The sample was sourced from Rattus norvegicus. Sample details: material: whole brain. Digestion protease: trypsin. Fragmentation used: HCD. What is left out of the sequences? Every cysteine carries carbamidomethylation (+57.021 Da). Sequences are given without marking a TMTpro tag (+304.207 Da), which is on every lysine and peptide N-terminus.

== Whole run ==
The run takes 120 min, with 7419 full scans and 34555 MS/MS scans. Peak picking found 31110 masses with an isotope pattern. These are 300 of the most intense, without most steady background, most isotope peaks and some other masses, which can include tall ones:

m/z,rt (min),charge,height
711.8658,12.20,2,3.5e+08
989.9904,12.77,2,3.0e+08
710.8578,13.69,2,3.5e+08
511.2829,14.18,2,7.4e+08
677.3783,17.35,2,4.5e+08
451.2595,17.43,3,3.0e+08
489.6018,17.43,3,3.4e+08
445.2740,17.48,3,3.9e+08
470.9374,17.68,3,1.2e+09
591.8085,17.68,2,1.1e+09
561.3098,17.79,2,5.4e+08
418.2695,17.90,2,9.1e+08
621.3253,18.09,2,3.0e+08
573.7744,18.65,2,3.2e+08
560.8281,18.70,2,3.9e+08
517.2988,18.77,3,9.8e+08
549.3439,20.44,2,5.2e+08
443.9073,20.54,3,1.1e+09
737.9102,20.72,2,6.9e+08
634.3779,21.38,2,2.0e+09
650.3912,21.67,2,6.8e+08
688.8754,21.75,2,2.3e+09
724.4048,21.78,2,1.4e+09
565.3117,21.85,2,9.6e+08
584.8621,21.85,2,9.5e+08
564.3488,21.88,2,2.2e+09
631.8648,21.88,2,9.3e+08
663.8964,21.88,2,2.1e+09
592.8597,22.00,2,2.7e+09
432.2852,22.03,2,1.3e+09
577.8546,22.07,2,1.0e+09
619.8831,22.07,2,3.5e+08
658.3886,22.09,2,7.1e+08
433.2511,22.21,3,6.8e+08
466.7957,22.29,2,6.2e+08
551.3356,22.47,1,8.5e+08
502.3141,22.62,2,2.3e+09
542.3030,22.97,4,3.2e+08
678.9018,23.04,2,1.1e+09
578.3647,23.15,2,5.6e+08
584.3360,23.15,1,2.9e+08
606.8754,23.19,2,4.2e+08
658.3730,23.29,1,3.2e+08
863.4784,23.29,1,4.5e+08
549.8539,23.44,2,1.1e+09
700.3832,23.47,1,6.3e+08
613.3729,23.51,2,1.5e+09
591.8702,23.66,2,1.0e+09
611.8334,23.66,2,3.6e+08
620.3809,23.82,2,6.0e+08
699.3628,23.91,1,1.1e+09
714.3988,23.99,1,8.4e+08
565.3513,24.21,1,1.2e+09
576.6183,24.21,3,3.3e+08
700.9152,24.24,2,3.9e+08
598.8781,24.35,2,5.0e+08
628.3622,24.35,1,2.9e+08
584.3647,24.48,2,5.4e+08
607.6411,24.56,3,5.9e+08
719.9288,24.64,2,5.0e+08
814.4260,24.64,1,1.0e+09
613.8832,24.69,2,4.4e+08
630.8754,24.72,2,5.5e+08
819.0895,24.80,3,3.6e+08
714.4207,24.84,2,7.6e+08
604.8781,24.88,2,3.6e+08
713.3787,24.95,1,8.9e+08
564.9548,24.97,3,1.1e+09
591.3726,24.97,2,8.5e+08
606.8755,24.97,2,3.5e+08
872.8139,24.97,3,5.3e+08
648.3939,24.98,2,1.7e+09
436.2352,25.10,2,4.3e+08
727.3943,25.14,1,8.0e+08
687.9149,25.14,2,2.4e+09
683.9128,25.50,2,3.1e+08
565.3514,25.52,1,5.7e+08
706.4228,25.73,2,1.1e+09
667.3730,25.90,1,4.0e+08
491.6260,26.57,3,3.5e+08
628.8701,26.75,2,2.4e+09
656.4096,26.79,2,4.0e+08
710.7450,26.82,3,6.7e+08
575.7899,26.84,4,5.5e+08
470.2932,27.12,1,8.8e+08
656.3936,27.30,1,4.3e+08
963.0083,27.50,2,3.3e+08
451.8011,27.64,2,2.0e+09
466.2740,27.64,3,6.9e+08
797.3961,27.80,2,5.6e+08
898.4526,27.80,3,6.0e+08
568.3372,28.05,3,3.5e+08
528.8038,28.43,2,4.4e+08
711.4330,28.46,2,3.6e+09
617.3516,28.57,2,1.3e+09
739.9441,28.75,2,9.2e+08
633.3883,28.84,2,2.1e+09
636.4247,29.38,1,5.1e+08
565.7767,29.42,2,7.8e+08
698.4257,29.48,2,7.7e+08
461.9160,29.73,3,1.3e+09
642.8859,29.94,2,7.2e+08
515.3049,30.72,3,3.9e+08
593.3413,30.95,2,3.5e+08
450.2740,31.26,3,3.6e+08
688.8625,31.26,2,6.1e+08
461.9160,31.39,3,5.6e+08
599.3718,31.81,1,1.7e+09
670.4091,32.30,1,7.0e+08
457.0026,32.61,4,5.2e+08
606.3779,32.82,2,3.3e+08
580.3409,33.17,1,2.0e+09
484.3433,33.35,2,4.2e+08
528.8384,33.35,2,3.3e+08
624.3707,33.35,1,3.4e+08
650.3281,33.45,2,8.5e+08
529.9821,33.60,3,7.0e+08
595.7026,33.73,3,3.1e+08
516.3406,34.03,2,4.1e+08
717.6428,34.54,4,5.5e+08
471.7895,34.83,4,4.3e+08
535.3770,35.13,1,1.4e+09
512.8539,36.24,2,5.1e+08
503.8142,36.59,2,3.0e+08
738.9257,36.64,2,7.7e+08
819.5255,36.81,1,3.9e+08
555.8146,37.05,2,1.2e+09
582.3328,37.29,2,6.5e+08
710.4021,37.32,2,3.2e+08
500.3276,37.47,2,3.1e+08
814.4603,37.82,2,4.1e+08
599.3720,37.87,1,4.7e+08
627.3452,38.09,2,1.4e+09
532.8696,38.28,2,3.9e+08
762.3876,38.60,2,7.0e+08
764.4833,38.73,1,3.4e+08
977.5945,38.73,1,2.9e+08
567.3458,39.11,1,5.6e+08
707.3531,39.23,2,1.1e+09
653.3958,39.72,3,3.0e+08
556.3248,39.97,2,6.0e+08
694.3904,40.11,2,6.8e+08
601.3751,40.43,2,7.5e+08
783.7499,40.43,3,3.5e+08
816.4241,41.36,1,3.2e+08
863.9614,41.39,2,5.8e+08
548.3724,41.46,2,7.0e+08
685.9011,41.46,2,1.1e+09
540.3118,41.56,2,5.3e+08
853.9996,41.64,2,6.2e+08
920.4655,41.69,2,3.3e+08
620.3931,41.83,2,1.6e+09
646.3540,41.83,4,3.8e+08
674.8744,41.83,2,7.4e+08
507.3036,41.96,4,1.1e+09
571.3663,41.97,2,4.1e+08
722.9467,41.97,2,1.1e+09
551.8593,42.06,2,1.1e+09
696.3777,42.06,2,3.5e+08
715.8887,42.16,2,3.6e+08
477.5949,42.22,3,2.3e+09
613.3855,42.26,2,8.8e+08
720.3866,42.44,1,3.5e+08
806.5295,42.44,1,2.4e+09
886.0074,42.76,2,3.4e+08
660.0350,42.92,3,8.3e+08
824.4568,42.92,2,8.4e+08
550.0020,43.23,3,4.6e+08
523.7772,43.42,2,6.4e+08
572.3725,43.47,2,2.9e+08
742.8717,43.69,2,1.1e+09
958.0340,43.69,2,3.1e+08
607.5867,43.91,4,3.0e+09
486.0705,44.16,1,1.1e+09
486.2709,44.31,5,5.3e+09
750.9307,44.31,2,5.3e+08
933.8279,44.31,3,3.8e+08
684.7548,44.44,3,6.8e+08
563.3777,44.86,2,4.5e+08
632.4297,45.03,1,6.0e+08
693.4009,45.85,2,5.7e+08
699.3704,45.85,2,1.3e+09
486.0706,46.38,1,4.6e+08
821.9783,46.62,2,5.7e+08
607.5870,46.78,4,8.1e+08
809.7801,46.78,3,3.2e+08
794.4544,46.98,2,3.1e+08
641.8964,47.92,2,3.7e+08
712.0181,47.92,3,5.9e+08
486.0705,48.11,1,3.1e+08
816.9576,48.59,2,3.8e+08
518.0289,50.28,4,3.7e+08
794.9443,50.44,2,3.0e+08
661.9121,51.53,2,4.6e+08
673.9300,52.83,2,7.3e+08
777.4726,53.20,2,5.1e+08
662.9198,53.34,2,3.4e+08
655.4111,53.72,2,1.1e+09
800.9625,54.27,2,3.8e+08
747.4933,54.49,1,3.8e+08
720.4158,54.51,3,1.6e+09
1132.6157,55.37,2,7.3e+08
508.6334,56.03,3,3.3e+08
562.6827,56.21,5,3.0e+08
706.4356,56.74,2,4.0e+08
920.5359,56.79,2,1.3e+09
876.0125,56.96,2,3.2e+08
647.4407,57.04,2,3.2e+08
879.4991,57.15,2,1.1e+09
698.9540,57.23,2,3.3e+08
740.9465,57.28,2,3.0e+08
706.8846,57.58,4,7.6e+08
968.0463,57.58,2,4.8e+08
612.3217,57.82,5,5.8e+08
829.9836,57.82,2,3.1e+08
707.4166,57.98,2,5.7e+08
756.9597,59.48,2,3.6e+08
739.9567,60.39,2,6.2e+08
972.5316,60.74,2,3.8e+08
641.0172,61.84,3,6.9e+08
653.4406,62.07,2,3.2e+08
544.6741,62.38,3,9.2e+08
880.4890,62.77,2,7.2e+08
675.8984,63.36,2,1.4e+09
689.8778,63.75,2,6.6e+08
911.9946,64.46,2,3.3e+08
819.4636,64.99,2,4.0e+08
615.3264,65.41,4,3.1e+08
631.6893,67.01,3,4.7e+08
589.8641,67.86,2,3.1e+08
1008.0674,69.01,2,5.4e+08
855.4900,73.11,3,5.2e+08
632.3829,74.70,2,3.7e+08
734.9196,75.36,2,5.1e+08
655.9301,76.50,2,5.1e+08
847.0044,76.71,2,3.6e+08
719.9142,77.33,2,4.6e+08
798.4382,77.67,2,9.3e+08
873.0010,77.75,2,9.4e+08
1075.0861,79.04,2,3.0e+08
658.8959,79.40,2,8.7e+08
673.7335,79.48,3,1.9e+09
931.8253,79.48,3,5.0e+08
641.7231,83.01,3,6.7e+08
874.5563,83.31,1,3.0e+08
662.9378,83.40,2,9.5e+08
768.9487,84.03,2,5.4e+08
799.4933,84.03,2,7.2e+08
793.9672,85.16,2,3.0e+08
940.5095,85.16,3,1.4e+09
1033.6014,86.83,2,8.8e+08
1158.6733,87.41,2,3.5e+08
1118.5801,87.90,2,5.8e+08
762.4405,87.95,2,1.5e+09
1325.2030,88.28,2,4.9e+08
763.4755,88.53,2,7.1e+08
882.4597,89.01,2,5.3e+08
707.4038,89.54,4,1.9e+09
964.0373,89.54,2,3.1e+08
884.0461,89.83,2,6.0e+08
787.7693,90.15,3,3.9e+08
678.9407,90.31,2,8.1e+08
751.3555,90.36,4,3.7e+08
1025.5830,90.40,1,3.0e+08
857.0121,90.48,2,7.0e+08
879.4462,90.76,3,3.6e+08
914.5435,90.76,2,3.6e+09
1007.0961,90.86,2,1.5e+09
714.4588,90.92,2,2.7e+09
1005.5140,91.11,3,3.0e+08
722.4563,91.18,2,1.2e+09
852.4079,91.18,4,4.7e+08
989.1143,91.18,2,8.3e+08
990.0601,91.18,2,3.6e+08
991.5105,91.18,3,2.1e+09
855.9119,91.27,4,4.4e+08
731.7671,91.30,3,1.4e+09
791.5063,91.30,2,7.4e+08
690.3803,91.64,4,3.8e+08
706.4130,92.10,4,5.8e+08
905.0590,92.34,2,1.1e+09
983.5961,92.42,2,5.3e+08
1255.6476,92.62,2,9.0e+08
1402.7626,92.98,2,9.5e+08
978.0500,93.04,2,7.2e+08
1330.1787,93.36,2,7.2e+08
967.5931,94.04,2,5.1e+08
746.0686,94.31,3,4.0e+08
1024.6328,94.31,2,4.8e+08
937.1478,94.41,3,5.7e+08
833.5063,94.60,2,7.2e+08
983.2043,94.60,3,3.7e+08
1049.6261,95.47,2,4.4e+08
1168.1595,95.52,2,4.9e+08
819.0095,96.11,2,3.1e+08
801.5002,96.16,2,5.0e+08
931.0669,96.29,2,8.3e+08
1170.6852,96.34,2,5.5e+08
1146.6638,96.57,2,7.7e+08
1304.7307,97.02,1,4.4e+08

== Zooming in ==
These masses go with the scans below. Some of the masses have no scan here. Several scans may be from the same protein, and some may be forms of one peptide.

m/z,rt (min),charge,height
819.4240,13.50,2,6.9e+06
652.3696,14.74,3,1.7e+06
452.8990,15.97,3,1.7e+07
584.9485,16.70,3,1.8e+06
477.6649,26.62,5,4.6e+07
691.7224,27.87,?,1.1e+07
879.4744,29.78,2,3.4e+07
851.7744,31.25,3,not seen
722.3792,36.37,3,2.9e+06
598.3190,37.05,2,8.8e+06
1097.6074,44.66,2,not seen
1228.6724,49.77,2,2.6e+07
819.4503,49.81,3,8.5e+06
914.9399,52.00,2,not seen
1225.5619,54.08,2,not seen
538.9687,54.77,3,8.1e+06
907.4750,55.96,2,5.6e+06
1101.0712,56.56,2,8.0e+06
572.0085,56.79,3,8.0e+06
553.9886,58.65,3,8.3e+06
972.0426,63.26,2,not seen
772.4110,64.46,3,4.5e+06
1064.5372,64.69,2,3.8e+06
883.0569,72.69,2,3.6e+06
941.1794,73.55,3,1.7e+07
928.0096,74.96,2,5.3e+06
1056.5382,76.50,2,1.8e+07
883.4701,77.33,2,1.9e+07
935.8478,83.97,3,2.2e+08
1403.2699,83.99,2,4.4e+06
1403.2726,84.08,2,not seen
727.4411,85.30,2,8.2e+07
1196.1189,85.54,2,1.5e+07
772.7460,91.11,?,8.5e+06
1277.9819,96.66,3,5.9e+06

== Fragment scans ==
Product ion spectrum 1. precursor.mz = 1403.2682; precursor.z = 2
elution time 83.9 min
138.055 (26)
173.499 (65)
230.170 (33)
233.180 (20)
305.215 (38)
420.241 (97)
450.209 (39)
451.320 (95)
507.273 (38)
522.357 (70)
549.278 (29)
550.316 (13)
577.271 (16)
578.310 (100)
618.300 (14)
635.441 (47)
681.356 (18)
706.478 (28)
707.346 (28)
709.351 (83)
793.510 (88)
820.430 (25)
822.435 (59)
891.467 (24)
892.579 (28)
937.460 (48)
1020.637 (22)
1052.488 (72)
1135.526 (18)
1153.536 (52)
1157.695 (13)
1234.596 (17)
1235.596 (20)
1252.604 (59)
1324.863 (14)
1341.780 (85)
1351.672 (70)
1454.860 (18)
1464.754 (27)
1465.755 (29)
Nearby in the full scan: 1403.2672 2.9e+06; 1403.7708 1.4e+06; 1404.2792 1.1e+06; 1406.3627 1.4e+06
Possible peptides:
  DSAMIDDTVVIPSHQVSALAK [0.99]
Peak labels: whole tag 305.215, b1 420.241, int. PSHQ 450.209, y1 451.320, b2 507.273, y2 522.357, int. PSHQV 549.278, a3 550.316, b3 578.310, y3 635.441, a4 681.356, y4 706.478, b4 709.351, y5 793.510, b5 822.435, y6 892.579, b6 937.460, y7 1020.637, b7 1052.488, b8-H2O 1135.526, b8 1153.536, y8 1157.695, b9-H2O 1234.596, b9-H2O iso1 1235.596, b9 1252.604, y10 1341.780, b10 1351.672, y11 1454.860, b11 1464.754, b11 iso1 1465.755

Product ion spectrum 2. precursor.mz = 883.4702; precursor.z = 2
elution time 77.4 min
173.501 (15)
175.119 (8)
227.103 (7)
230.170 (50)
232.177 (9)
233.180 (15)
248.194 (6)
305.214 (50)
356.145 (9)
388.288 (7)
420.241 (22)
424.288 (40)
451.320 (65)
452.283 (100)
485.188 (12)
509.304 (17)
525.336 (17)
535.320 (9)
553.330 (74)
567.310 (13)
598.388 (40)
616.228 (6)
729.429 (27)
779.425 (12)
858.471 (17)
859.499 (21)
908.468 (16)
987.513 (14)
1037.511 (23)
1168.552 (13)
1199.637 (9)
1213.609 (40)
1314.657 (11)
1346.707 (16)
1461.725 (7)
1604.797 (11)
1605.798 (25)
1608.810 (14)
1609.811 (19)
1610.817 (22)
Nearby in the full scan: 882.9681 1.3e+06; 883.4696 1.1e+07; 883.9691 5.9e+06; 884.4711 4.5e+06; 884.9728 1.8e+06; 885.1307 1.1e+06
Possible peptides:
  FTPEEEMFK [0.99]
Peak labels: int. PE 227.103, whole tag 305.214, int. PEE 356.145, a1 424.288, y1 451.320, b1 452.283, int. PEEE 485.188, a2 525.336, b2-H2O 535.320, b2 553.330, y2 598.388, int. PEEEM 616.228, y3 729.429, b4 779.425, y4 858.471, b5 908.468, y5 987.513, b6 1037.511, b7 1168.552, y7 1213.609, y8 1314.657

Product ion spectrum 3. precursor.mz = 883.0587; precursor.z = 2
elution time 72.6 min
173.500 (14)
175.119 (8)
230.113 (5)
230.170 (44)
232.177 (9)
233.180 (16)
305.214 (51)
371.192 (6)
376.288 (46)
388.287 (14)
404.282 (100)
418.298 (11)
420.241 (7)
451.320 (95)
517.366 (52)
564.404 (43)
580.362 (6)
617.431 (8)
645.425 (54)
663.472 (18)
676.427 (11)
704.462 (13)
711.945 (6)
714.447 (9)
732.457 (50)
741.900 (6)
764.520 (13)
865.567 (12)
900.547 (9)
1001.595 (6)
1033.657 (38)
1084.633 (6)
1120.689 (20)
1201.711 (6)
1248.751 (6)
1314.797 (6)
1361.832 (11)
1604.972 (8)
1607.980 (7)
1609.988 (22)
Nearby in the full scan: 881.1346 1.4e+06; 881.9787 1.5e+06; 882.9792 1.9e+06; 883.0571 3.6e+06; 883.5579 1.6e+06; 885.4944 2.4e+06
Possible peptides:
  VLQSPATTVLK [0.99]
Peak labels: whole tag 305.214, int. PATT 371.192, a1 376.288, b1 404.282, y1 451.320, b2 517.366, y2 564.404, a3 617.431, b3 645.425, y3 663.472, a4 704.462, b4-H2O 714.447, b4 732.457, y4 764.520, y5 865.567, b6 900.547, b7 1001.595, y7 1033.657, b8-H2O 1084.633, y8 1120.689, b9 1201.711, y9 1248.751, b10 1314.797, y10 1361.832

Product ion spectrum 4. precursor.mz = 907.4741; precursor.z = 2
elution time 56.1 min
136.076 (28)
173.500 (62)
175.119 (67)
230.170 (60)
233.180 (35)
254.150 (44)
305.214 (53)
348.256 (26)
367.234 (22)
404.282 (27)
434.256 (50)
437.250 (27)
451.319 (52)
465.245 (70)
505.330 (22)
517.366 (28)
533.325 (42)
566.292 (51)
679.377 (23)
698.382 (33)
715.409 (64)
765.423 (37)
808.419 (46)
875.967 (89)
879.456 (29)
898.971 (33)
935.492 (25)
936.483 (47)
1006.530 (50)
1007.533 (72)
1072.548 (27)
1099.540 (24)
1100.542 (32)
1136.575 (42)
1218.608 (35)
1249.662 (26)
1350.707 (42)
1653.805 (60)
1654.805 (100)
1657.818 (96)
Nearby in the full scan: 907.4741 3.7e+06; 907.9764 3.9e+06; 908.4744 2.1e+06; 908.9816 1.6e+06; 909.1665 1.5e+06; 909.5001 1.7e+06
Possible peptides:
  CTIEAGYPGVLSSR [0.99]
Peak labels: imm(Y) 136.076, y1 175.119, int. PGV 254.150, whole tag 305.214, int. PGVL 367.234, a1 437.250, b1 465.245, b2 566.292, b3 679.377, y7-NH3 698.382, y7 715.409, b4 808.419, b5 879.456, y9 935.492, b6 936.483, y10 1006.530, b7 1099.540, b7 iso1 1100.542

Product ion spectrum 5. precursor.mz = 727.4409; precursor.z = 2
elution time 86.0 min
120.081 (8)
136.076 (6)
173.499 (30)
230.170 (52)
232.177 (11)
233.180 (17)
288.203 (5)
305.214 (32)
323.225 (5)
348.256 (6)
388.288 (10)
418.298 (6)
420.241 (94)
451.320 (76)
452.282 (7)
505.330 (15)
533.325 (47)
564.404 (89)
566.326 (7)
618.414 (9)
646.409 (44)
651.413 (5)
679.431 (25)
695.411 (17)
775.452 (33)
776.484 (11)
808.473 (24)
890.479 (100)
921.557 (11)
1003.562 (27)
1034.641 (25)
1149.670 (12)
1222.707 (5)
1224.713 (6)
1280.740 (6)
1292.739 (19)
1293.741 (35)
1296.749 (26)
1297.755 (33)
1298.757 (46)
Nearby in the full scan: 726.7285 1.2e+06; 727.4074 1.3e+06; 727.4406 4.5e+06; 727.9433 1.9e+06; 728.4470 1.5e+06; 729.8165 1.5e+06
Possible peptides:
  DLLEDLK [0.80]
  DLIEDLK [0.20]
Peak labels under the best match: whole tag 305.214, b1 420.241, y1 451.320, a2 505.330, b2 533.325, y2 564.404, a3 618.414, b3 646.409, y3 679.431, b4 775.452, y4 808.473, b5 890.479, y5 921.557, b6 1003.562, y6 1034.641

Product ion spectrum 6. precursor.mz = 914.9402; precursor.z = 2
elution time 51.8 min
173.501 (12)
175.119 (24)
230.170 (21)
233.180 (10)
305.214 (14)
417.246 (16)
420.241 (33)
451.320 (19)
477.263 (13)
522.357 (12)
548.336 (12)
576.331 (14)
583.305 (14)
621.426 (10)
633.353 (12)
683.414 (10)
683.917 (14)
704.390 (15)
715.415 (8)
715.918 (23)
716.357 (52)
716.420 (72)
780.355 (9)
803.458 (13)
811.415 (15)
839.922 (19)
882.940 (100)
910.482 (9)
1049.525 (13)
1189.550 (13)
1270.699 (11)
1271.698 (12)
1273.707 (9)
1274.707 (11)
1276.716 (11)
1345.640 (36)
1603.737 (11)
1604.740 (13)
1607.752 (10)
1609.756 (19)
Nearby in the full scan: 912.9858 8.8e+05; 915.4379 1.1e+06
Possible peptides:
  DGVGAVMDSM(+15.99)ELER [0.99]
Peak labels: y1 175.119, whole tag 305.214, y3 417.246, b1 420.241, b2 477.263, a3 548.336, b3 576.331, b4 633.353, b5 704.390, y6-CH4SO 716.357, y6 780.355, b6 803.458, precursor-CH4SO++ 882.940, b8 1049.525, y11-CH4SO 1189.550, y13-CH4SO 1345.640

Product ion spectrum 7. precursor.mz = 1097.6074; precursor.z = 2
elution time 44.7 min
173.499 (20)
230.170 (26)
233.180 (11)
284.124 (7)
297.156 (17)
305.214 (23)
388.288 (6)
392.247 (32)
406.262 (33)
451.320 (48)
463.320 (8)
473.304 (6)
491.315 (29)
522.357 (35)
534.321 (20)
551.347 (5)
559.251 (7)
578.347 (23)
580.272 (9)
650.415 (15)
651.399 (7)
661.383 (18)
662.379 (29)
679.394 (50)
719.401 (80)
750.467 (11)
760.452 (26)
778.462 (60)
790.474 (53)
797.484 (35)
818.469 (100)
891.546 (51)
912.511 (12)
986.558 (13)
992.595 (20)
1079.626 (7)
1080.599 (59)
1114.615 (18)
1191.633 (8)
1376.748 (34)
Possible peptides:
  TQQGVPAQPADFQAK [0.99]
Peak labels: int. PAD 284.124, int. PAQ 297.156, whole tag 305.214, b1 406.262, y1 451.320, y2 522.357, b2 534.321, int. PADFQ 559.251, int. PAQPAD 580.272, y3 650.415, b3 662.379, b4 719.401, a5 790.474, y4 797.484, b5 818.469, y5 912.511, b7 986.558, y7 1080.599, b8 1114.615, y8-NH3 1191.633, y10 1376.748

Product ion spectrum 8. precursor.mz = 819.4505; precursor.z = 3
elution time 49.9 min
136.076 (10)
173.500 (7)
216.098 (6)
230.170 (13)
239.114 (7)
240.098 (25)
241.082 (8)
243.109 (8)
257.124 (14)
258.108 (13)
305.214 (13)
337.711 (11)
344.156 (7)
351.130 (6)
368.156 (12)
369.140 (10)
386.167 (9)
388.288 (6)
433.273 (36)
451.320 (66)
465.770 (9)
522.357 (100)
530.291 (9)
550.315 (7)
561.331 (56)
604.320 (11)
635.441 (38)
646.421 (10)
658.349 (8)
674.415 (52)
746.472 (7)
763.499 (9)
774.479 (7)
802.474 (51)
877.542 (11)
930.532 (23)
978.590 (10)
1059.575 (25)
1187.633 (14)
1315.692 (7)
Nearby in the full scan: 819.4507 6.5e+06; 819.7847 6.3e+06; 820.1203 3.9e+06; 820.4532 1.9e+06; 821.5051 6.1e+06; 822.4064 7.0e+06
Possible peptides:
  QQLQQEQQYTNQLAK [0.99]
Peak labels: imm(Y) 136.076, int. TN 216.098, int. QE-H2O 240.098, int. NQ 243.109, int. QQ 257.124, int. QE 258.108, whole tag 305.214, int. TNQ 344.156, int. QQE-H2O 368.156, int. QQE 386.167, b1 433.273, y1 451.320, y2 522.357, b2 561.331, y3 635.441, a3 646.421, b3 674.415, y4-NH3 746.472, y4 763.499, a4 774.479, b4 802.474, y5 877.542, b5 930.532, y6 978.590, b6 1059.575, b7 1187.633, b8 1315.692

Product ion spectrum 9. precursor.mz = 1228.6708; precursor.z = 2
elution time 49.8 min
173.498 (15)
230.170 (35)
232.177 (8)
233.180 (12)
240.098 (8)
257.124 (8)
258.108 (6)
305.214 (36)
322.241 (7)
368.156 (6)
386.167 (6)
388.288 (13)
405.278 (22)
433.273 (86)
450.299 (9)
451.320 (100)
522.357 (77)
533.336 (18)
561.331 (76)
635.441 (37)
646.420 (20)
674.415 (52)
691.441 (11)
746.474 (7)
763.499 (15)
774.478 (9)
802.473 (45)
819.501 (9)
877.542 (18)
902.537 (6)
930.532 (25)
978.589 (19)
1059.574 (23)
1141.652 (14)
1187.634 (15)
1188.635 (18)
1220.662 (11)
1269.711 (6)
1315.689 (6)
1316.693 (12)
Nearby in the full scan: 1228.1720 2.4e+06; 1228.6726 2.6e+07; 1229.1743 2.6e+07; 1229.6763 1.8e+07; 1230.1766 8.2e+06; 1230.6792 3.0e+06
The same neutral mass as scan 8, in a different charge state and at about the same time. Recurring here: scan 8's b7, b8, y1, y2, y3, y4, y5 and y6.
Possible peptides:
  QQLQQEQQYTNQLAK [0.99]
Peak labels: int. QE-H2O 240.098, int. QQ 257.124, int. QE 258.108, whole tag 305.214, int. QQE-H2O 368.156, int. QQE 386.167, a1 405.278, b1 433.273, y1 451.320, y2 522.357, a2 533.336, b2 561.331, y3 635.441, a3 646.420, b3 674.415, y4-NH3 746.474, y4 763.499, a4 774.478, b4 802.473, y5 877.542, a5 902.537, b5 930.532, y6 978.589, b6 1059.574, y7 1141.652, b7 1187.634, b7 iso1 1188.635, y8 1269.711, b8 1315.689

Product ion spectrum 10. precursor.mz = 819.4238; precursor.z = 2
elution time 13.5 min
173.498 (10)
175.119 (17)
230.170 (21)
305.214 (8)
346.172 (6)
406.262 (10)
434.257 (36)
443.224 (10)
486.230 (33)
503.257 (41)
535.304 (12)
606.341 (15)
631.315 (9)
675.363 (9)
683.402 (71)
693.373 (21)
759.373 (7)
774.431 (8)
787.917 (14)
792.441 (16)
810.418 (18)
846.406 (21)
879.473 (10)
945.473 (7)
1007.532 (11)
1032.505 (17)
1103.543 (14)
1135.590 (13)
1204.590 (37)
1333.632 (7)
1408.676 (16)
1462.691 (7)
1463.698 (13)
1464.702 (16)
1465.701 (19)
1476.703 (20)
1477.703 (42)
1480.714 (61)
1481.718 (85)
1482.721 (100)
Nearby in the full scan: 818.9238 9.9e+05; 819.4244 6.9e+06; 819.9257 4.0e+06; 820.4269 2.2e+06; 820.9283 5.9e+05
Possible peptides:
  ETASVSQQPGSSR [0.99]
Peak labels: y1 175.119, whole tag 305.214, a1 406.262, b1 434.257, int. VSQQ 443.224, y5-NH3 486.230, y5 503.257, b2 535.304, b3 606.341, y6 631.315, b4-H2O 675.363, b4 693.373, y7 759.373, b5-H2O 774.431, b5 792.441, precursor-H2O++ 810.418, y8 846.406, b6 879.473, y9 945.473, b7 1007.532, y10 1032.505, y11 1103.543, b8 1135.590, y12 1204.590

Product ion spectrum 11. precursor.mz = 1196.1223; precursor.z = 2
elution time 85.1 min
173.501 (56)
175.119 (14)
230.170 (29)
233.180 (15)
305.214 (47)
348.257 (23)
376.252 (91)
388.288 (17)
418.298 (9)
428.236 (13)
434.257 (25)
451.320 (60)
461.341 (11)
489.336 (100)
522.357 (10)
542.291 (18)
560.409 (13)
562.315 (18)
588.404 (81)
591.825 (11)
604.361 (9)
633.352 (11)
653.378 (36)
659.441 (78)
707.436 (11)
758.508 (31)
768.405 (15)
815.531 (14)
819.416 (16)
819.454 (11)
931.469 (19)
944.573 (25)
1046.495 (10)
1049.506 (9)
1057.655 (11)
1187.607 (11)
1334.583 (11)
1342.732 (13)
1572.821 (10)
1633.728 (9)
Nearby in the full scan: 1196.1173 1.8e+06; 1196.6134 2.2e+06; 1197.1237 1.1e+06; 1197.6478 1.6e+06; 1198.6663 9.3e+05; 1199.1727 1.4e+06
Possible peptides:
  ALVAVGEICQDYDSDK [0.99]
Peak labels: whole tag 305.214, a1 348.257, b1 376.252, y1 451.320, a2 461.341, b2 489.336, a3 560.409, b3 588.404, y3 653.378, b4 659.441, b5 758.508, y4 768.405, b6 815.531, y5 931.469, b7 944.573, y6 1046.495, b8 1057.655, precursor-NH3++ 1187.607, y8 1334.583, y11 1633.728
Probable second peptide in the scan: EQAADTEGAQEVTQLLVER/2 at m/z 1196.12, with y1 175.119, b2 562.315, b3 633.352, b5 819.416, b7 1049.506, y12 1342.732, y14 1572.821

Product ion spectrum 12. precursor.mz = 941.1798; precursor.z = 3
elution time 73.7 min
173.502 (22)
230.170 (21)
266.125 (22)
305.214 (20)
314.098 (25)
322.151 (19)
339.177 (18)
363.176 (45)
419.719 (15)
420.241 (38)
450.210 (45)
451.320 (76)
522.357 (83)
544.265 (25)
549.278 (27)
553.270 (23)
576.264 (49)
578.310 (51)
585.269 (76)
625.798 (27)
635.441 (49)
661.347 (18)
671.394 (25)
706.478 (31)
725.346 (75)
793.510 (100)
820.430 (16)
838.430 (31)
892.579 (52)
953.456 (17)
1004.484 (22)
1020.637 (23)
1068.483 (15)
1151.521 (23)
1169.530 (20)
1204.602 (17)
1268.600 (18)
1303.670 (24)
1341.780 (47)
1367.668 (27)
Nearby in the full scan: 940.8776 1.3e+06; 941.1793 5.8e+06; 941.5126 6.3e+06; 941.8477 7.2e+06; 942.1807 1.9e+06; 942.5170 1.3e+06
Against scan 1, the neutral mass is about 16.00 Da heavier. The peaks in common include scan 1's y1, y2, y3, y4, y5, y6, y7 and y10. Moved by the same mass: scan 1's b4 to 725.346, b5 to 838.430, b6 to 953.456, b7 to 1068.483, b8 to 1169.530.
Possible peptides:
  DSAM(+15.99)IDDTVVIPSHQVSALAK [0.99]
Peak labels: int. HQ 266.125, whole tag 305.214, int. PSH 322.151, b1 420.241, int. PSHQ 450.210, y1 451.320, y2 522.357, int. PSHQV 549.278, b3 578.310, y3 635.441, b4-CH4SO 661.347, y10++ 671.394, y4 706.478, b4 725.346, y5 793.510, b5 838.430, y6 892.579, b6 953.456, b7-CH4SO 1004.484, y7 1020.637, b7 1068.483, b8-H2O 1151.521, b8 1169.530, b9-CH4SO 1204.602, b9 1268.600, b10-CH4SO 1303.670, y10 1341.780, b10 1367.668

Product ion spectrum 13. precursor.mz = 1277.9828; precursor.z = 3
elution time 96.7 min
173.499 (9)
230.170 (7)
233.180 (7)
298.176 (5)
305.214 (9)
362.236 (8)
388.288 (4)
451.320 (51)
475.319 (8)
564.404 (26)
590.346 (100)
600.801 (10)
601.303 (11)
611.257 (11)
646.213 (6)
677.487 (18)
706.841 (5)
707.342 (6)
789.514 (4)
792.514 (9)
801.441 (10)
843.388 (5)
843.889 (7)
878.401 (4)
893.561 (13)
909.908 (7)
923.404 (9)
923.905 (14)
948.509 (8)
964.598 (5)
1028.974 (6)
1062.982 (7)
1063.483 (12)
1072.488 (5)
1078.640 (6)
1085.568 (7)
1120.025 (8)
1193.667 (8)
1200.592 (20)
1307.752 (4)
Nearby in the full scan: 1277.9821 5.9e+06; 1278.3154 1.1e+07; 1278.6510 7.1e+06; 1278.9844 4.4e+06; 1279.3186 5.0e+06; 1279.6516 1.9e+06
Possible peptides:
  GLDPNFHDPDSGECPLSLAAQLDNATDLLK [0.99]
Peak labels: int. PLS 298.176, whole tag 305.214, b1 362.236, y1 451.320, b2 475.319, y2 564.404, b3 590.346, b8++ 600.801, b8++ iso1 601.303, int. PNFHD 611.257, int. PDSGEC 646.213, y3 677.487, b10++ 706.841, b10++ iso1 707.342, y4 792.514, b5 801.441, b13++ 843.388, b13++ iso1 843.889, y5 893.561, b14++ 923.404, b14++ iso1 923.905, b6 948.509, y6 964.598, b17-H2O++ 1062.982, b17-NH3++ 1063.483, y7 1078.640, b7 1085.568, b18-NH3++ 1120.025, y8 1193.667, b8 1200.592

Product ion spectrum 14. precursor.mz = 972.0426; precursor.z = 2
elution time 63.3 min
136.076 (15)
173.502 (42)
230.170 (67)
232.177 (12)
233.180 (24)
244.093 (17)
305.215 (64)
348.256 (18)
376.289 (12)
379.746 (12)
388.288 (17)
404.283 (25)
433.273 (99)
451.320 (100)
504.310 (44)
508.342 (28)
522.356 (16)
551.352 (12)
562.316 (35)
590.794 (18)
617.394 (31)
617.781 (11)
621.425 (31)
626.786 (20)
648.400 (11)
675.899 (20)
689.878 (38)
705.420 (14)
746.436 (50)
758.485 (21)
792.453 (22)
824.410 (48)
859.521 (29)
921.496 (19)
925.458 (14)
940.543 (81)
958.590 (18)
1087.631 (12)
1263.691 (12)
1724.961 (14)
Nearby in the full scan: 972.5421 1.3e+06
Possible peptides:
  QAIELVESGGM(+15.99)GK [0.99]
Peak labels: whole tag 305.215, b1 433.273, y1 451.320, b2 504.310, y2 508.342, b3 617.394, y4-CH4SO 648.400, y5-CH4SO 705.420, b4 746.436, y6-CH4SO 792.453, b5 859.521, y7-CH4SO 921.496, b6 958.590, b7 1087.631

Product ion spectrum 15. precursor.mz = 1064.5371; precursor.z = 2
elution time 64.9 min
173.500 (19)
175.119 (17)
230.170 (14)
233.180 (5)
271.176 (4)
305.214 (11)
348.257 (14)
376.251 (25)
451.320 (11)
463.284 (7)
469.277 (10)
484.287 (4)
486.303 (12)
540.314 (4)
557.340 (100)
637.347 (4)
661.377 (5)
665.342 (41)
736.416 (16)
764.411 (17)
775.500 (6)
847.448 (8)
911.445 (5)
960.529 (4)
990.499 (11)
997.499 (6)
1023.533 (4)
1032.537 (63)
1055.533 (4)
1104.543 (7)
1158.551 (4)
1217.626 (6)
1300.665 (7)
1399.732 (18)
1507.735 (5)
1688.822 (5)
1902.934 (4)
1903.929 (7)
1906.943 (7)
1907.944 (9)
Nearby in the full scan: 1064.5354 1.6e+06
Possible peptides:
  ASSDVM(+15.99)LNGFGGDAPTLR [0.99]
Peak labels: y1 175.119, y2-NH3 271.176, whole tag 305.214, a1 348.257, b1 376.251, b2 463.284, y4-NH3 469.277, y4 486.303, y5-NH3 540.314, y5 557.340, a4 637.347, b4 665.342, a5 736.416, b5 764.411, b6-CH4SO 847.448, b6 911.445, b7-CH4SO 960.529, y10 990.499, precursor-CH4SO++ 1032.537, precursor-H2O++ 1055.533, y11 1104.543, y12 1217.626, y13-CH4SO 1300.665, y14-CH4SO 1399.732, b13-CH4SO 1507.735, y17-CH4SO 1688.822

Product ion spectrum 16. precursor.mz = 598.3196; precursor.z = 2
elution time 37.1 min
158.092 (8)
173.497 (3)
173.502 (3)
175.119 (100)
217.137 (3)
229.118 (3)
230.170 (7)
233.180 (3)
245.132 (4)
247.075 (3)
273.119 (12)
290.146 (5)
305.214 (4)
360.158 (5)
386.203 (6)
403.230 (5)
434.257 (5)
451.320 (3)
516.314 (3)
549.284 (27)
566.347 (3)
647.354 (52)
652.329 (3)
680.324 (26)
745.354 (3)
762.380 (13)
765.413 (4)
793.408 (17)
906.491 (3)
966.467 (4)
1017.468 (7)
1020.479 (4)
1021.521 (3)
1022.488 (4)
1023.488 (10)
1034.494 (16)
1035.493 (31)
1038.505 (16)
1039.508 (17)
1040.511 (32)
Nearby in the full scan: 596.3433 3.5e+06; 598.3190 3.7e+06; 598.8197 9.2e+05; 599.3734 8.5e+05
Possible peptides:
  EDMIIDR [0.99]
Peak labels: y1-NH3 158.092, y1 175.119, int. MI-CO 217.137, int. ID 229.118, int. MI 245.132, int. DM 247.075, y2-NH3 273.119, y2 290.146, whole tag 305.214, int. DMI 360.158, y3-NH3 386.203, y3 403.230, b1 434.257, y4 516.314, b2 549.284, y5 647.354, a3 652.329, b3 680.324, y6-NH3 745.354, y6 762.380, a4 765.413, b4 793.408, b5 906.491, b6 1021.521

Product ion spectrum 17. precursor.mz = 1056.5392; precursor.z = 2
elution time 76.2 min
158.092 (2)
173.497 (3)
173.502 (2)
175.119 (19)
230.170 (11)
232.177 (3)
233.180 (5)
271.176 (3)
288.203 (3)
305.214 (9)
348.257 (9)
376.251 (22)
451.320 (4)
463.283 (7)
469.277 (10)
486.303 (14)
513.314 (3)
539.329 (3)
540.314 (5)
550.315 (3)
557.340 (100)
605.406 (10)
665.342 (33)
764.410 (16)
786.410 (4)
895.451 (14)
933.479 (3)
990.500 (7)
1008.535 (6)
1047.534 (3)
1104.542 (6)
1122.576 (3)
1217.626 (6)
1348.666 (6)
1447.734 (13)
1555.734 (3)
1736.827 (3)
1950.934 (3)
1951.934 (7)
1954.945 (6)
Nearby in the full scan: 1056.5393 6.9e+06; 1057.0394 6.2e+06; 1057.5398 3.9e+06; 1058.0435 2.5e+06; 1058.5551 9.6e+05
Against scan 15, the neutral mass is about 16.00 Da lighter. Recurring here: scan 15's b4, b5, y1, y4, y5, y10, y11 and y12. Shifted by that mass: scan 15's b6 to 895.451.
Possible peptides:
  ASSDVMLNGFGGDAPTLR [0.99]
Peak labels: y1-NH3 158.092, y1 175.119, y2-NH3 271.176, y2 288.203, whole tag 305.214, a1 348.257, b1 376.251, b2 463.283, y4-NH3 469.277, y4 486.303, y5-H2O 539.329, y5-NH3 540.314, b3 550.315, y5 557.340, b4 665.342, b5 764.410, y8 786.410, b6 895.451, y9 933.479, y10 990.500, b7 1008.535, precursor-H2O++ 1047.534, y11 1104.542, b8 1122.576, y12 1217.626, y13 1348.666, y14 1447.734, b13 1555.734, y17 1736.827

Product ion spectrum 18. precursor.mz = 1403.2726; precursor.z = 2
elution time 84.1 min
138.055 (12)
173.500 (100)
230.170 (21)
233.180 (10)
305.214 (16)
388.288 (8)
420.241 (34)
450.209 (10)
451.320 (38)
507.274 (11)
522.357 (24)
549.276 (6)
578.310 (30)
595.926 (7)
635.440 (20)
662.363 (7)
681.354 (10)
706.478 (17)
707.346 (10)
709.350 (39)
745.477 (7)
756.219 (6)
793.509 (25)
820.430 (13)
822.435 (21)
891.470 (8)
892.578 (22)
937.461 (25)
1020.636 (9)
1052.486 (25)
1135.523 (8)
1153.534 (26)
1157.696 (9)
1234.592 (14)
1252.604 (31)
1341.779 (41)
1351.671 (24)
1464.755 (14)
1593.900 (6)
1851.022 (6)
Same precursor as scan 1 and at about the same time. Recurring here: scan 1's y2, y3, y4, y5, y6, y7, y8 and y10.
Possible peptides:
  DSAMIDDTVVIPSHQVSALAK [0.99]
Peak labels: whole tag 305.214, b1 420.241, int. PSHQ 450.209, y1 451.320, b2 507.274, y2 522.357, int. PSHQV 549.276, b3 578.310, y3 635.440, a4 681.354, y4 706.478, b4 709.350, y5 793.509, b5 822.435, y6 892.578, b6 937.461, y7 1020.636, b7 1052.486, b8-H2O 1135.523, b8 1153.534, y8 1157.696, b9-H2O 1234.592, b9 1252.604, y10 1341.779, b10 1351.671, b11 1464.755

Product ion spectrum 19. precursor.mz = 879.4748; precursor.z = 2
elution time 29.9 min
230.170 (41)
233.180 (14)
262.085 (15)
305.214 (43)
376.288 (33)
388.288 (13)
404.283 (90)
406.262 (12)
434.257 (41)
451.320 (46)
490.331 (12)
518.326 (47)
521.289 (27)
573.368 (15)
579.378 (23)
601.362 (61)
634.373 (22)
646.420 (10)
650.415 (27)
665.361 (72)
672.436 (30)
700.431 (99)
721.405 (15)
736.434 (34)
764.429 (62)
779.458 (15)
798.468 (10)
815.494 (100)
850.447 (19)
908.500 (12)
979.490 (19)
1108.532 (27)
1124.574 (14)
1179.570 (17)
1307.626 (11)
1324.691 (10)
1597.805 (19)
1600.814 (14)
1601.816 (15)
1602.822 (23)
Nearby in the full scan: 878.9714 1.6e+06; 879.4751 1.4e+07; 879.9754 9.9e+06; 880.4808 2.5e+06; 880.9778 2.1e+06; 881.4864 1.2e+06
Possible peptides:
  ESLSEEEAQK [0.99]
Peak labels: whole tag 305.214, a1 406.262, b1 434.257, y1 451.320, b2 521.289, y2 579.378, b3 634.373, y3 650.415, b4 721.405, y4 779.458, b5 850.447, y5 908.500, b6 979.490, b7 1108.532, y7 1124.574, b8 1179.570, b9 1307.626, y9 1324.691

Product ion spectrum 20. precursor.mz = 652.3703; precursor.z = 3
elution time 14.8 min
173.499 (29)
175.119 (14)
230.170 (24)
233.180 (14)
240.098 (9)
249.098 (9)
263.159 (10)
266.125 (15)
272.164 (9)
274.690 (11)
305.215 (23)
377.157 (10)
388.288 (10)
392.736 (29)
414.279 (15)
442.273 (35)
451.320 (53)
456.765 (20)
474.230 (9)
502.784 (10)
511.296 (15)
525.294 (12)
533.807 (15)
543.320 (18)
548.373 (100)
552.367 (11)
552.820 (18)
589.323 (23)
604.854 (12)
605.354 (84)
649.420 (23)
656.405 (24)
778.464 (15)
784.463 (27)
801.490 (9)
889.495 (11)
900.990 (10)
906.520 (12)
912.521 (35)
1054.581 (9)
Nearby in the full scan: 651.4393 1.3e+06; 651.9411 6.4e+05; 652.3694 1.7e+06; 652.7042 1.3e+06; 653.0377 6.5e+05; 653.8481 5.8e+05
Possible peptides:
  HTLQQHQETPK [0.99]
Peak labels: b2-H2O++ 263.159, int. QH 266.125, b2++ 272.164, y2++ 274.690, whole tag 305.215, b4++ 392.736, a1 414.279, b1 442.273, y1 451.320, b5++ 456.765, b6++ 525.294, b2 543.320, y2 548.373, b7++ 589.323, y3 649.420, b3 656.405, y4 778.464, b4 784.463, y5-NH3 889.495, y5 906.520, b5 912.521

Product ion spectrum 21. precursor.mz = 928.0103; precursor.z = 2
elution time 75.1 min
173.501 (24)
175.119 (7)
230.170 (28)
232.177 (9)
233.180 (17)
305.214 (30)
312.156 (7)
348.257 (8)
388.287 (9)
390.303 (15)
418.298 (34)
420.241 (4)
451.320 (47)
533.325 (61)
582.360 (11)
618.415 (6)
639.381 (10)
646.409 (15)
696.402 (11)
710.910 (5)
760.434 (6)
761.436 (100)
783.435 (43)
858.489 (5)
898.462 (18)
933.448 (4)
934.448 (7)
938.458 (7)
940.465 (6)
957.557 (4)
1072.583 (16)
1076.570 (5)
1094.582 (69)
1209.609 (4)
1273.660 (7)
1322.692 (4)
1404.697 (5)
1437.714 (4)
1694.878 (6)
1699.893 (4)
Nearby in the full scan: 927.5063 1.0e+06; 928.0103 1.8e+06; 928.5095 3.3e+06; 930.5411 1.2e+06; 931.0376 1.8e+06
Possible peptides:
  LDLDPVDSGGMK [0.99]
Peak labels: whole tag 305.214, int. DPV 312.156, a1 390.303, b1 418.298, y1 451.320, b2 533.325, y2 582.360, a3 618.415, y3 639.381, b3 646.409, y4 696.402, b4 761.436, y5 783.435, b5 858.489, y6 898.462, b6 957.557, b7 1072.583, y8-H2O 1076.570, y8 1094.582, y9 1209.609, b10 1273.660, y10 1322.692, b11 1404.697, y11 1437.714

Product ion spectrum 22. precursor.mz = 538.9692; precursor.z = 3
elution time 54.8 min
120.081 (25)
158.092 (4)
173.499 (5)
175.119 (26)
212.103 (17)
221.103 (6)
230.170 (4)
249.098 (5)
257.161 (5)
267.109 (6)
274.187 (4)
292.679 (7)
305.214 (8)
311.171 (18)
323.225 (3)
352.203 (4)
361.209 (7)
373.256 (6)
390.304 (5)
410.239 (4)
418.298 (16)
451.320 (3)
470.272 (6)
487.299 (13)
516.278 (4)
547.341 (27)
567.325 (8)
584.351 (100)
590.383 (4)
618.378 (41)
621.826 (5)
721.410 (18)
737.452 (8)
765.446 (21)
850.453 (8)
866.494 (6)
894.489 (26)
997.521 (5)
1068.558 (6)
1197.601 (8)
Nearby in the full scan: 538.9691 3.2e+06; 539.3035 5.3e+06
Possible peptides:
  LEAFEHPNVVR [0.99]
Peak labels: imm(F) 120.081, y1-NH3 158.092, y1 175.119, int. PN 212.103, int. EH-H2O 249.098, y2-NH3 257.161, int. EH 267.109, y2 274.187, y5++ 292.679, whole tag 305.214, int. PNV 311.171, y6++ 361.209, y3 373.256, a1 390.304, int. PNVV 410.239, b1 418.298, y4-NH3 470.272, y4 487.299, b6++ 516.278, b2 547.341, y5-NH3 567.325, y5 584.351, a3 590.383, b3 618.378, b8++ 621.826, y6 721.410, a4 737.452, b4 765.446, y7 850.453, a5 866.494, b5 894.489, y8 997.521, y9 1068.558, y10 1197.601

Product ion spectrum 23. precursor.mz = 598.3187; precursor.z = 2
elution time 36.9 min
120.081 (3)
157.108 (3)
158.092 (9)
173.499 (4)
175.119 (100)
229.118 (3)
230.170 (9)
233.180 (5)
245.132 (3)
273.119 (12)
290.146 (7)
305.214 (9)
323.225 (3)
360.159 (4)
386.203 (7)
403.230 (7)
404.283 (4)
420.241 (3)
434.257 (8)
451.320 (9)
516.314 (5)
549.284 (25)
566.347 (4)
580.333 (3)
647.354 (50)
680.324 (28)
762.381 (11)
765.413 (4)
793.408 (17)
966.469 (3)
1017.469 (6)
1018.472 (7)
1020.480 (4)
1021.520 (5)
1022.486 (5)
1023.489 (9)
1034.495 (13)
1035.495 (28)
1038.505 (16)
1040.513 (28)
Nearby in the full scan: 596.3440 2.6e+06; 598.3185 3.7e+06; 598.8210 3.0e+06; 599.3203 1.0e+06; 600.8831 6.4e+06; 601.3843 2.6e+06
Same precursor as scan 16 and at about the same time. Recurring here: scan 16's b4, b6, y1, y2, y3, y4, y5 and y6.
Possible peptides:
  EDMIIDR [0.99]
Peak labels: y1-H2O 157.108, y1-NH3 158.092, y1 175.119, int. ID 229.118, int. MI 245.132, y2-NH3 273.119, y2 290.146, whole tag 305.214, int. DMI 360.159, y3-NH3 386.203, y3 403.230, b1 434.257, y4 516.314, b2 549.284, y5 647.354, b3 680.324, y6 762.381, a4 765.413, b4 793.408, b6 1021.520

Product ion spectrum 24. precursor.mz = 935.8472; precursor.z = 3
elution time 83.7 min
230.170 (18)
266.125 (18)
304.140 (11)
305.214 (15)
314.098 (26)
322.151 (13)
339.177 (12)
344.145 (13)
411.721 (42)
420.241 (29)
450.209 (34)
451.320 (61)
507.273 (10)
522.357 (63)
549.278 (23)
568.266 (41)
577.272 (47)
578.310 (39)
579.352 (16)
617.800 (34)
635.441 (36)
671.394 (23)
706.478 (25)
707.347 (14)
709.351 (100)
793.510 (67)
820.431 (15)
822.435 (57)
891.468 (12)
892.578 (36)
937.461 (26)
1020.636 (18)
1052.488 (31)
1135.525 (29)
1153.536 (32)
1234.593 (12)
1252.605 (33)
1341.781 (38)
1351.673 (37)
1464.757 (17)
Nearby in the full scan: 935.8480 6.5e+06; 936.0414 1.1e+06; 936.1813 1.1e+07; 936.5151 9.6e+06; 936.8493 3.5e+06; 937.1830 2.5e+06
Same neutral mass as scan 1, in a different charge state and at about the same time. Shared peaks include that scan's y1, y2, y3, y4, y5, y6, y7 and y10.
Possible peptides:
  DSAMIDDTVVIPSHQVSALAK [0.99]
Peak labels: int. HQ 266.125, int. PSH-H2O 304.140, whole tag 305.214, int. PSH 322.151, int. IDD 344.145, b1 420.241, int. PSHQ 450.209, y1 451.320, b2 507.273, y2 522.357, int. PSHQV 549.278, b3 578.310, y8++ 579.352, y3 635.441, y10++ 671.394, y4 706.478, b4 709.351, y5 793.510, b5 822.435, y6 892.578, b6 937.461, y7 1020.636, b7 1052.488, b8-H2O 1135.525, b8 1153.536, b9-H2O 1234.593, b9 1252.605, y10 1341.781, b10 1351.673, b11 1464.757

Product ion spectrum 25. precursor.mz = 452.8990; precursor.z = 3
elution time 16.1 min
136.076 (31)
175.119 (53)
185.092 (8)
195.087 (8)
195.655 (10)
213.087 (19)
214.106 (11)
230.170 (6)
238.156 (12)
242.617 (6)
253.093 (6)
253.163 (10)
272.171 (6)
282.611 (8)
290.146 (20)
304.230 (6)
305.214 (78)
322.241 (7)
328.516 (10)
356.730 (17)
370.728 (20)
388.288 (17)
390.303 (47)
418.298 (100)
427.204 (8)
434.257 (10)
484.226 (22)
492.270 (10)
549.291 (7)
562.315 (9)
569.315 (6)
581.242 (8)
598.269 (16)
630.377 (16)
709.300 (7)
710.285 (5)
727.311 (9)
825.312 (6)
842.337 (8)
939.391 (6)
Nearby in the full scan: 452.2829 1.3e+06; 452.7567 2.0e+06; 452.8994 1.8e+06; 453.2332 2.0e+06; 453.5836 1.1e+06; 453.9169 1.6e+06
Possible peptides:
  IPDENGHDR [0.99]
Peak labels: y1 175.119, int. PD-CO 185.092, int. GH 195.087, int. PD 213.087, y3++ 214.106, y4++ 242.617, int. HD 253.093, y2 290.146, whole tag 305.214, a1 390.303, b1 418.298, y3 427.204, y4 484.226, y5-NH3 581.242, y5 598.269, b3 630.377, y6-H2O 709.300, y6-NH3 710.285, y6 727.311, y7-NH3 825.312, y7 842.337, y8 939.391

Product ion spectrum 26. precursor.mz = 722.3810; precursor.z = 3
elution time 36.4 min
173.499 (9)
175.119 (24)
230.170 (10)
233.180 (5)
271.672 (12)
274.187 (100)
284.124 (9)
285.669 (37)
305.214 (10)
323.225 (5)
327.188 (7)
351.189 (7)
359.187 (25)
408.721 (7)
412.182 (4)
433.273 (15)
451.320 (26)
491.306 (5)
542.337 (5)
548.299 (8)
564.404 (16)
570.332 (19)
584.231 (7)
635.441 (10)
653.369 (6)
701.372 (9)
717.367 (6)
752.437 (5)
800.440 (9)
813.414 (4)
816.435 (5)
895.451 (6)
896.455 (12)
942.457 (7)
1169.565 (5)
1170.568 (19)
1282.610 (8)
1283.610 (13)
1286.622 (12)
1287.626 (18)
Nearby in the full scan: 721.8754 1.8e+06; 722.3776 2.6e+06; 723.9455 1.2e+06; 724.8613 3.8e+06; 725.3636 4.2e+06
Possible peptides:
  AGHM(+15.99)VPADQGDMALK [0.90]
  AGHMVPADQGDM(+15.99)ALK [0.05]
Peak labels under the best match: int. PAD 284.124, b3++ 285.669, whole tag 305.214, b4++ 359.187, b5++ 408.721, int. PADQ 412.182, b2 433.273, y1 451.320, a3 542.337, y2 564.404, b3 570.332, int. PADQGD 584.231, y3 635.441, b4-CH4SO 653.369, b4 717.367, b5-CH4SO 752.437, b5 816.435, y14++ 895.451

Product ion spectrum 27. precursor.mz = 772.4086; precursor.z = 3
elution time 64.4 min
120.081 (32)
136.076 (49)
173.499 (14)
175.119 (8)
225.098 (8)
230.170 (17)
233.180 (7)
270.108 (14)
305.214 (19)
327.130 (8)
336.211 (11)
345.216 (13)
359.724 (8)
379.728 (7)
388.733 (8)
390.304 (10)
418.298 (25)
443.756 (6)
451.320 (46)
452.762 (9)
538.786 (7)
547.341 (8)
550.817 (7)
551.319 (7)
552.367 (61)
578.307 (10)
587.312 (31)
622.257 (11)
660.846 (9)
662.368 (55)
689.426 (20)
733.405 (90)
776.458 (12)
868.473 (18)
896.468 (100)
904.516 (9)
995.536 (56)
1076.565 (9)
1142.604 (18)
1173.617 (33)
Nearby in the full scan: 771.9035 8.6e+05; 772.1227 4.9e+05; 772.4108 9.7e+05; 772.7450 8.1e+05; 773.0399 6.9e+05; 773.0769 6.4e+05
Possible peptides:
  LEDAYVFPGDGASHTK [0.99]
Peak labels: imm(F) 120.081, imm(Y) 136.076, int. SH 225.098, int. PGD 270.108, whole tag 305.214, int. PGDG 327.130, y3-H2O++ 336.211, y3++ 345.216, y4-H2O++ 379.728, y4++ 388.733, a1 390.304, b1 418.298, y6-H2O++ 443.756, y1 451.320, y6++ 452.762, y8++ 538.786, b2 547.341, y2 552.367, y9-H2O++ 578.307, y9++ 587.312, y10++ 660.846, b3 662.368, y3 689.426, b4 733.405, y4 776.458, a5 868.473, b5 896.468, y6 904.516, b6 995.536, y8 1076.565, b7 1142.604, y9 1173.617

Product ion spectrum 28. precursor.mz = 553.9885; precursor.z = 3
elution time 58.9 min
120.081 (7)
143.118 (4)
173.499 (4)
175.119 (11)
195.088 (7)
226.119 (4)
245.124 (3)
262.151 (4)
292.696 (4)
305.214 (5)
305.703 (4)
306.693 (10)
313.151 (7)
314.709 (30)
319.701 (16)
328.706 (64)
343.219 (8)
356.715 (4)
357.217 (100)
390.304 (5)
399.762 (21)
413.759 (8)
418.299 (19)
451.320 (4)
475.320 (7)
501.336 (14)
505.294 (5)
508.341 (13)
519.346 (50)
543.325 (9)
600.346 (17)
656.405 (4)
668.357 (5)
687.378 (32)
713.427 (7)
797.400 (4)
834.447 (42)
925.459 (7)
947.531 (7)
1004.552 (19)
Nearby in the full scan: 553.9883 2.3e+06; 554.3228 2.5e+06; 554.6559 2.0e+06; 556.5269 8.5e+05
Possible peptides:
  TIHGISVSTVWR [0.90]
Peak labels: y1 175.119, int. HG 195.088, whole tag 305.214, b3-H2O++ 319.701, b3++ 328.706, b4++ 357.217, b5++ 413.759, b2-H2O 501.336, b2 519.346, b3 656.405, b4 713.427, y7 834.447, y8 947.531, y9 1004.552

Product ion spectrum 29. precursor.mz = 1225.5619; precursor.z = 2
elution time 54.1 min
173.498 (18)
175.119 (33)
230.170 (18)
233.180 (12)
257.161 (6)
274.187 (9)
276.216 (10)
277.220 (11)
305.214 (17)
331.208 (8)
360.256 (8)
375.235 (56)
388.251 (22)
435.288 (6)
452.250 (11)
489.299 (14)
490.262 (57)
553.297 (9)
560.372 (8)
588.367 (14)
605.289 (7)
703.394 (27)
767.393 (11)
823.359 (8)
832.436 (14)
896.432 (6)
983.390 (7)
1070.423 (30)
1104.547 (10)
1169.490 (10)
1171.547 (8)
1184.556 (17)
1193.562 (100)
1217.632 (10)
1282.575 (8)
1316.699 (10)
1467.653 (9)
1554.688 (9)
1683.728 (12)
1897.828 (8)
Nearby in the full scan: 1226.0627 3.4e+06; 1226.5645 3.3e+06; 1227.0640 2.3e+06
Possible peptides:
  M(+15.99)TVDESGQLVSCSMDDTVR [0.99]
Peak labels: y1 175.119, y2-NH3 257.161, y2 274.187, whole tag 305.214, y3 375.235, b1 452.250, b2-CH4SO 489.299, y4 490.262, b2 553.297, b3-CH4SO 588.367, y5 605.289, b4-CH4SO 703.394, b4 767.393, y7 823.359, b5-CH4SO 832.436, b5 896.432, y8 983.390, y9 1070.423, b8-CH4SO 1104.547, y10 1169.490, precursor-CH4SO++ 1193.562, b9-CH4SO 1217.632, y11 1282.575, b10-CH4SO 1316.699, y13 1467.653, y14 1554.688, y15 1683.728, y17 1897.828

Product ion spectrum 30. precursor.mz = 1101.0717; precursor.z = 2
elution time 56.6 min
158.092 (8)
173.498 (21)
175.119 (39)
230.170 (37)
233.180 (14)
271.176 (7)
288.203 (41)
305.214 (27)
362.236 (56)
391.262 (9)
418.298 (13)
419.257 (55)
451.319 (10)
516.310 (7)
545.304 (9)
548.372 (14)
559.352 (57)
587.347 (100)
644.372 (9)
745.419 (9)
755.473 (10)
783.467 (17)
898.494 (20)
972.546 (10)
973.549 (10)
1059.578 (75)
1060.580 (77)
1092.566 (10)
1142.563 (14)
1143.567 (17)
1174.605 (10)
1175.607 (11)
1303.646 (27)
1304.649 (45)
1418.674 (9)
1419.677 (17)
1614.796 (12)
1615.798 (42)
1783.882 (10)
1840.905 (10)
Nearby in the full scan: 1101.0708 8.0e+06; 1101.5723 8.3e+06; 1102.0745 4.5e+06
Possible peptides:
  GGPAPVDEDSGGLTVQELR [0.99]
Peak labels: y1-NH3 158.092, y1 175.119, y2-NH3 271.176, y2 288.203, whole tag 305.214, b1 362.236, a2 391.262, b2 419.257, b3 516.310, y4 545.304, a4 559.352, b4 587.347, y5 644.372, y6 745.419, a6 755.473, b6 783.467, b7 898.494, y9 972.546, y9 iso1 973.549, y10 1059.578, y10 iso1 1060.580, precursor-NH3++ 1092.566, b9 1142.563, b9 iso1 1143.567, y11 1174.605, y11 iso1 1175.607, y12 1303.646, y13 1418.674, y15 1614.796

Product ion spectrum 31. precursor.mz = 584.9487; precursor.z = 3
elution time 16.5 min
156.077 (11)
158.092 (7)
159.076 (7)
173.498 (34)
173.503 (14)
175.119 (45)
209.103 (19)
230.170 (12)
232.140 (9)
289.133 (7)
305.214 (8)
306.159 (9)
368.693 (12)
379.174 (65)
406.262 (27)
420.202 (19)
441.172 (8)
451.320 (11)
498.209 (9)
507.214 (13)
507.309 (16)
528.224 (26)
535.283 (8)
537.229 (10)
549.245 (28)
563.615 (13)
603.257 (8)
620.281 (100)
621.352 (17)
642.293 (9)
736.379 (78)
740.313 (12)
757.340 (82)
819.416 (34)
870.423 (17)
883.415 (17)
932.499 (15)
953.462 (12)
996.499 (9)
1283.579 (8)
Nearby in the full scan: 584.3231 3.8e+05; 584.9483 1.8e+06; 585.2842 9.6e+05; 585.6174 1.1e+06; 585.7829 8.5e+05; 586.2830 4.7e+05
Possible peptides:
  TTNDM(+15.99)IHAENMR [0.99]
Peak labels: y1-NH3 158.092, y1 175.119, int. HA 209.103, y2-NH3 289.133, whole tag 305.214, y2 306.159, y6++ 379.174, b1 406.262, y3 420.202, b2 507.309, y4 549.245, precursor-CH4SO+++ 563.615, y5-NH3 603.257, y5 620.281, b3 621.352, b4 736.379, y6-NH3 740.313, y6 757.340, b5-CH4SO 819.416, y7 870.423, b5 883.415, b6-CH4SO 932.499, y8-CH4SO 953.462, b6 996.499, y11-CH4SO 1283.579

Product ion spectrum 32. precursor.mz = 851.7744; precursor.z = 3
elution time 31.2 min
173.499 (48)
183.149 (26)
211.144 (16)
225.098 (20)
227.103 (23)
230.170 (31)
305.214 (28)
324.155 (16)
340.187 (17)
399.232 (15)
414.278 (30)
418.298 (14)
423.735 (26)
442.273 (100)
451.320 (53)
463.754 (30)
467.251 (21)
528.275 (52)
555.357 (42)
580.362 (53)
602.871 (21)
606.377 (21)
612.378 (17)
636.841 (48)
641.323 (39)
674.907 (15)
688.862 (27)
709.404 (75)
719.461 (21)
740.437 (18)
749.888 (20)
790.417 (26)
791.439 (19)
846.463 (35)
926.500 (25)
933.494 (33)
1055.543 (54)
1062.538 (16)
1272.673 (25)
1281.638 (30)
Possible peptides:
  HIGQGEEPEPLESHEEK [0.99]
Peak labels: int. PL-CO 183.149, int. PL 211.144, int. SH 225.098, int. EP 227.103, whole tag 305.214, int. PEP 324.155, int. EPL 340.187, b5++ 399.232, a1 414.278, y4++ 423.735, b1 442.273, y1 451.320, b6++ 463.754, y5++ 467.251, b7++ 528.275, b2 555.357, y2 580.362, b3 612.378, y8++ 636.841, b9++ 641.323, y3 709.404, b4 740.437, y10++ 749.888, y4 846.463, b6 926.500, y5 933.494, b7 1055.543, y6 1062.538, y8 1272.673, b9 1281.638

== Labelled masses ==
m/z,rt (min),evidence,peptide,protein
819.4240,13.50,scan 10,ETASVSQQPGSSR,Cracd
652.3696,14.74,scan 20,HTLQQHQETPK,Nufip2
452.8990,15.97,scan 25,IPDENGHDR,Ank2
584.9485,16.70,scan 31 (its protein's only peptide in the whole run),TTNDM(+15.99)IHAENMR,Msn (rests on one peptide)
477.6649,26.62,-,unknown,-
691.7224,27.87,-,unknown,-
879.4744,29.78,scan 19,ESLSEEEAQK,Srrt
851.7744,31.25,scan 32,HIGQGEEPEPLESHEEK,Cracd
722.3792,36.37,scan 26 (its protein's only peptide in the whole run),AGHM(+15.99)VPADQGDMALK (site uncertain),Scpep1 (rests on one peptide)
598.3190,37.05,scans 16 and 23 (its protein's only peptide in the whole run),EDMIIDR,Scn1a (rests on one peptide)
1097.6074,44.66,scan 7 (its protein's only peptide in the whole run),TQQGVPAQPADFQAK,Ptprf (rests on one peptide)
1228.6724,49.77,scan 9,QQLQQEQQYTNQLAK,Stx7
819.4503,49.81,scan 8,QQLQQEQQYTNQLAK,Stx7
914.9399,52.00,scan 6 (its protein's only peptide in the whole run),DGVGAVMDSM(+15.99)ELER,Gfm1 (rests on one peptide)
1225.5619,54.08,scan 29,M(+15.99)TVDESGQLVSCSMDDTVR,Wdr1
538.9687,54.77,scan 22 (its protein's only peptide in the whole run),LEAFEHPNVVR,Cdk4 (rests on one peptide)
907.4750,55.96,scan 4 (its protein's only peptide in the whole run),CTIEAGYPGVLSSR,Rlbp1 (rests on one peptide)
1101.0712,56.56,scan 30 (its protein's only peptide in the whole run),GGPAPVDEDSGGLTVQELR,Zfp598 (rests on one peptide)
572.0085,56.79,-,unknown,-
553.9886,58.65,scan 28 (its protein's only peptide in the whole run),TIHGISVSTVWR,Map7 (rests on one peptide)
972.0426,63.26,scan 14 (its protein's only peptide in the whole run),QAIELVESGGM(+15.99)GK,Slc9a1 (rests on one peptide)
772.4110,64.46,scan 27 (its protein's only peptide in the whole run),LEDAYVFPGDGASHTK,Polr3h (rests on one peptide)
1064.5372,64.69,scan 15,ASSDVM(+15.99)LNGFGGDAPTLR,Ank2
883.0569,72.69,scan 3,VLQSPATTVLK,Pnpt1
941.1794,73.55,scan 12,DSAM(+15.99)IDDTVVIPSHQVSALAK,Ank2
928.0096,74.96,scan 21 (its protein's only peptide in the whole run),LDLDPVDSGGMK,G4 (rests on one peptide)
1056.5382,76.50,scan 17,ASSDVMLNGFGGDAPTLR,Ank2
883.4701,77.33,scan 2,FTPEEEMFK,Ank2
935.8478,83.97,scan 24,DSAMIDDTVVIPSHQVSALAK,Ank2
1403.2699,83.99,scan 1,DSAMIDDTVVIPSHQVSALAK,Ank2
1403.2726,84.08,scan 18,DSAMIDDTVVIPSHQVSALAK,Ank2
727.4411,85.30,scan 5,DLLEDLK (I or L uncertain),Anxa4
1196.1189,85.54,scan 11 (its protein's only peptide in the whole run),ALVAVGEICQDYDSDK,Cpne4 (rests on one peptide)
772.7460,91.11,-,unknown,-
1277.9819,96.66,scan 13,GLDPNFHDPDSGECPLSLAAQLDNATDLLK,Shank3

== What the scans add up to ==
- Scans 1, 2, 12, 15, 17, 18, 24 and 25: 4 peptides of Ankyrin 2 (Ank2, A0A0G2KAS9). These scans cover residues 933-953, 1257-1274, 2594-2602 and 3557-3565 of its 4013 residues.
- Scans 10 and 32: 2 peptides of Capping protein inhibiting regulator of actin dynamics (Cracd, A0ABK0LCY4). These scans cover residues 211-227 and 1228-1240 of its 1336 residues.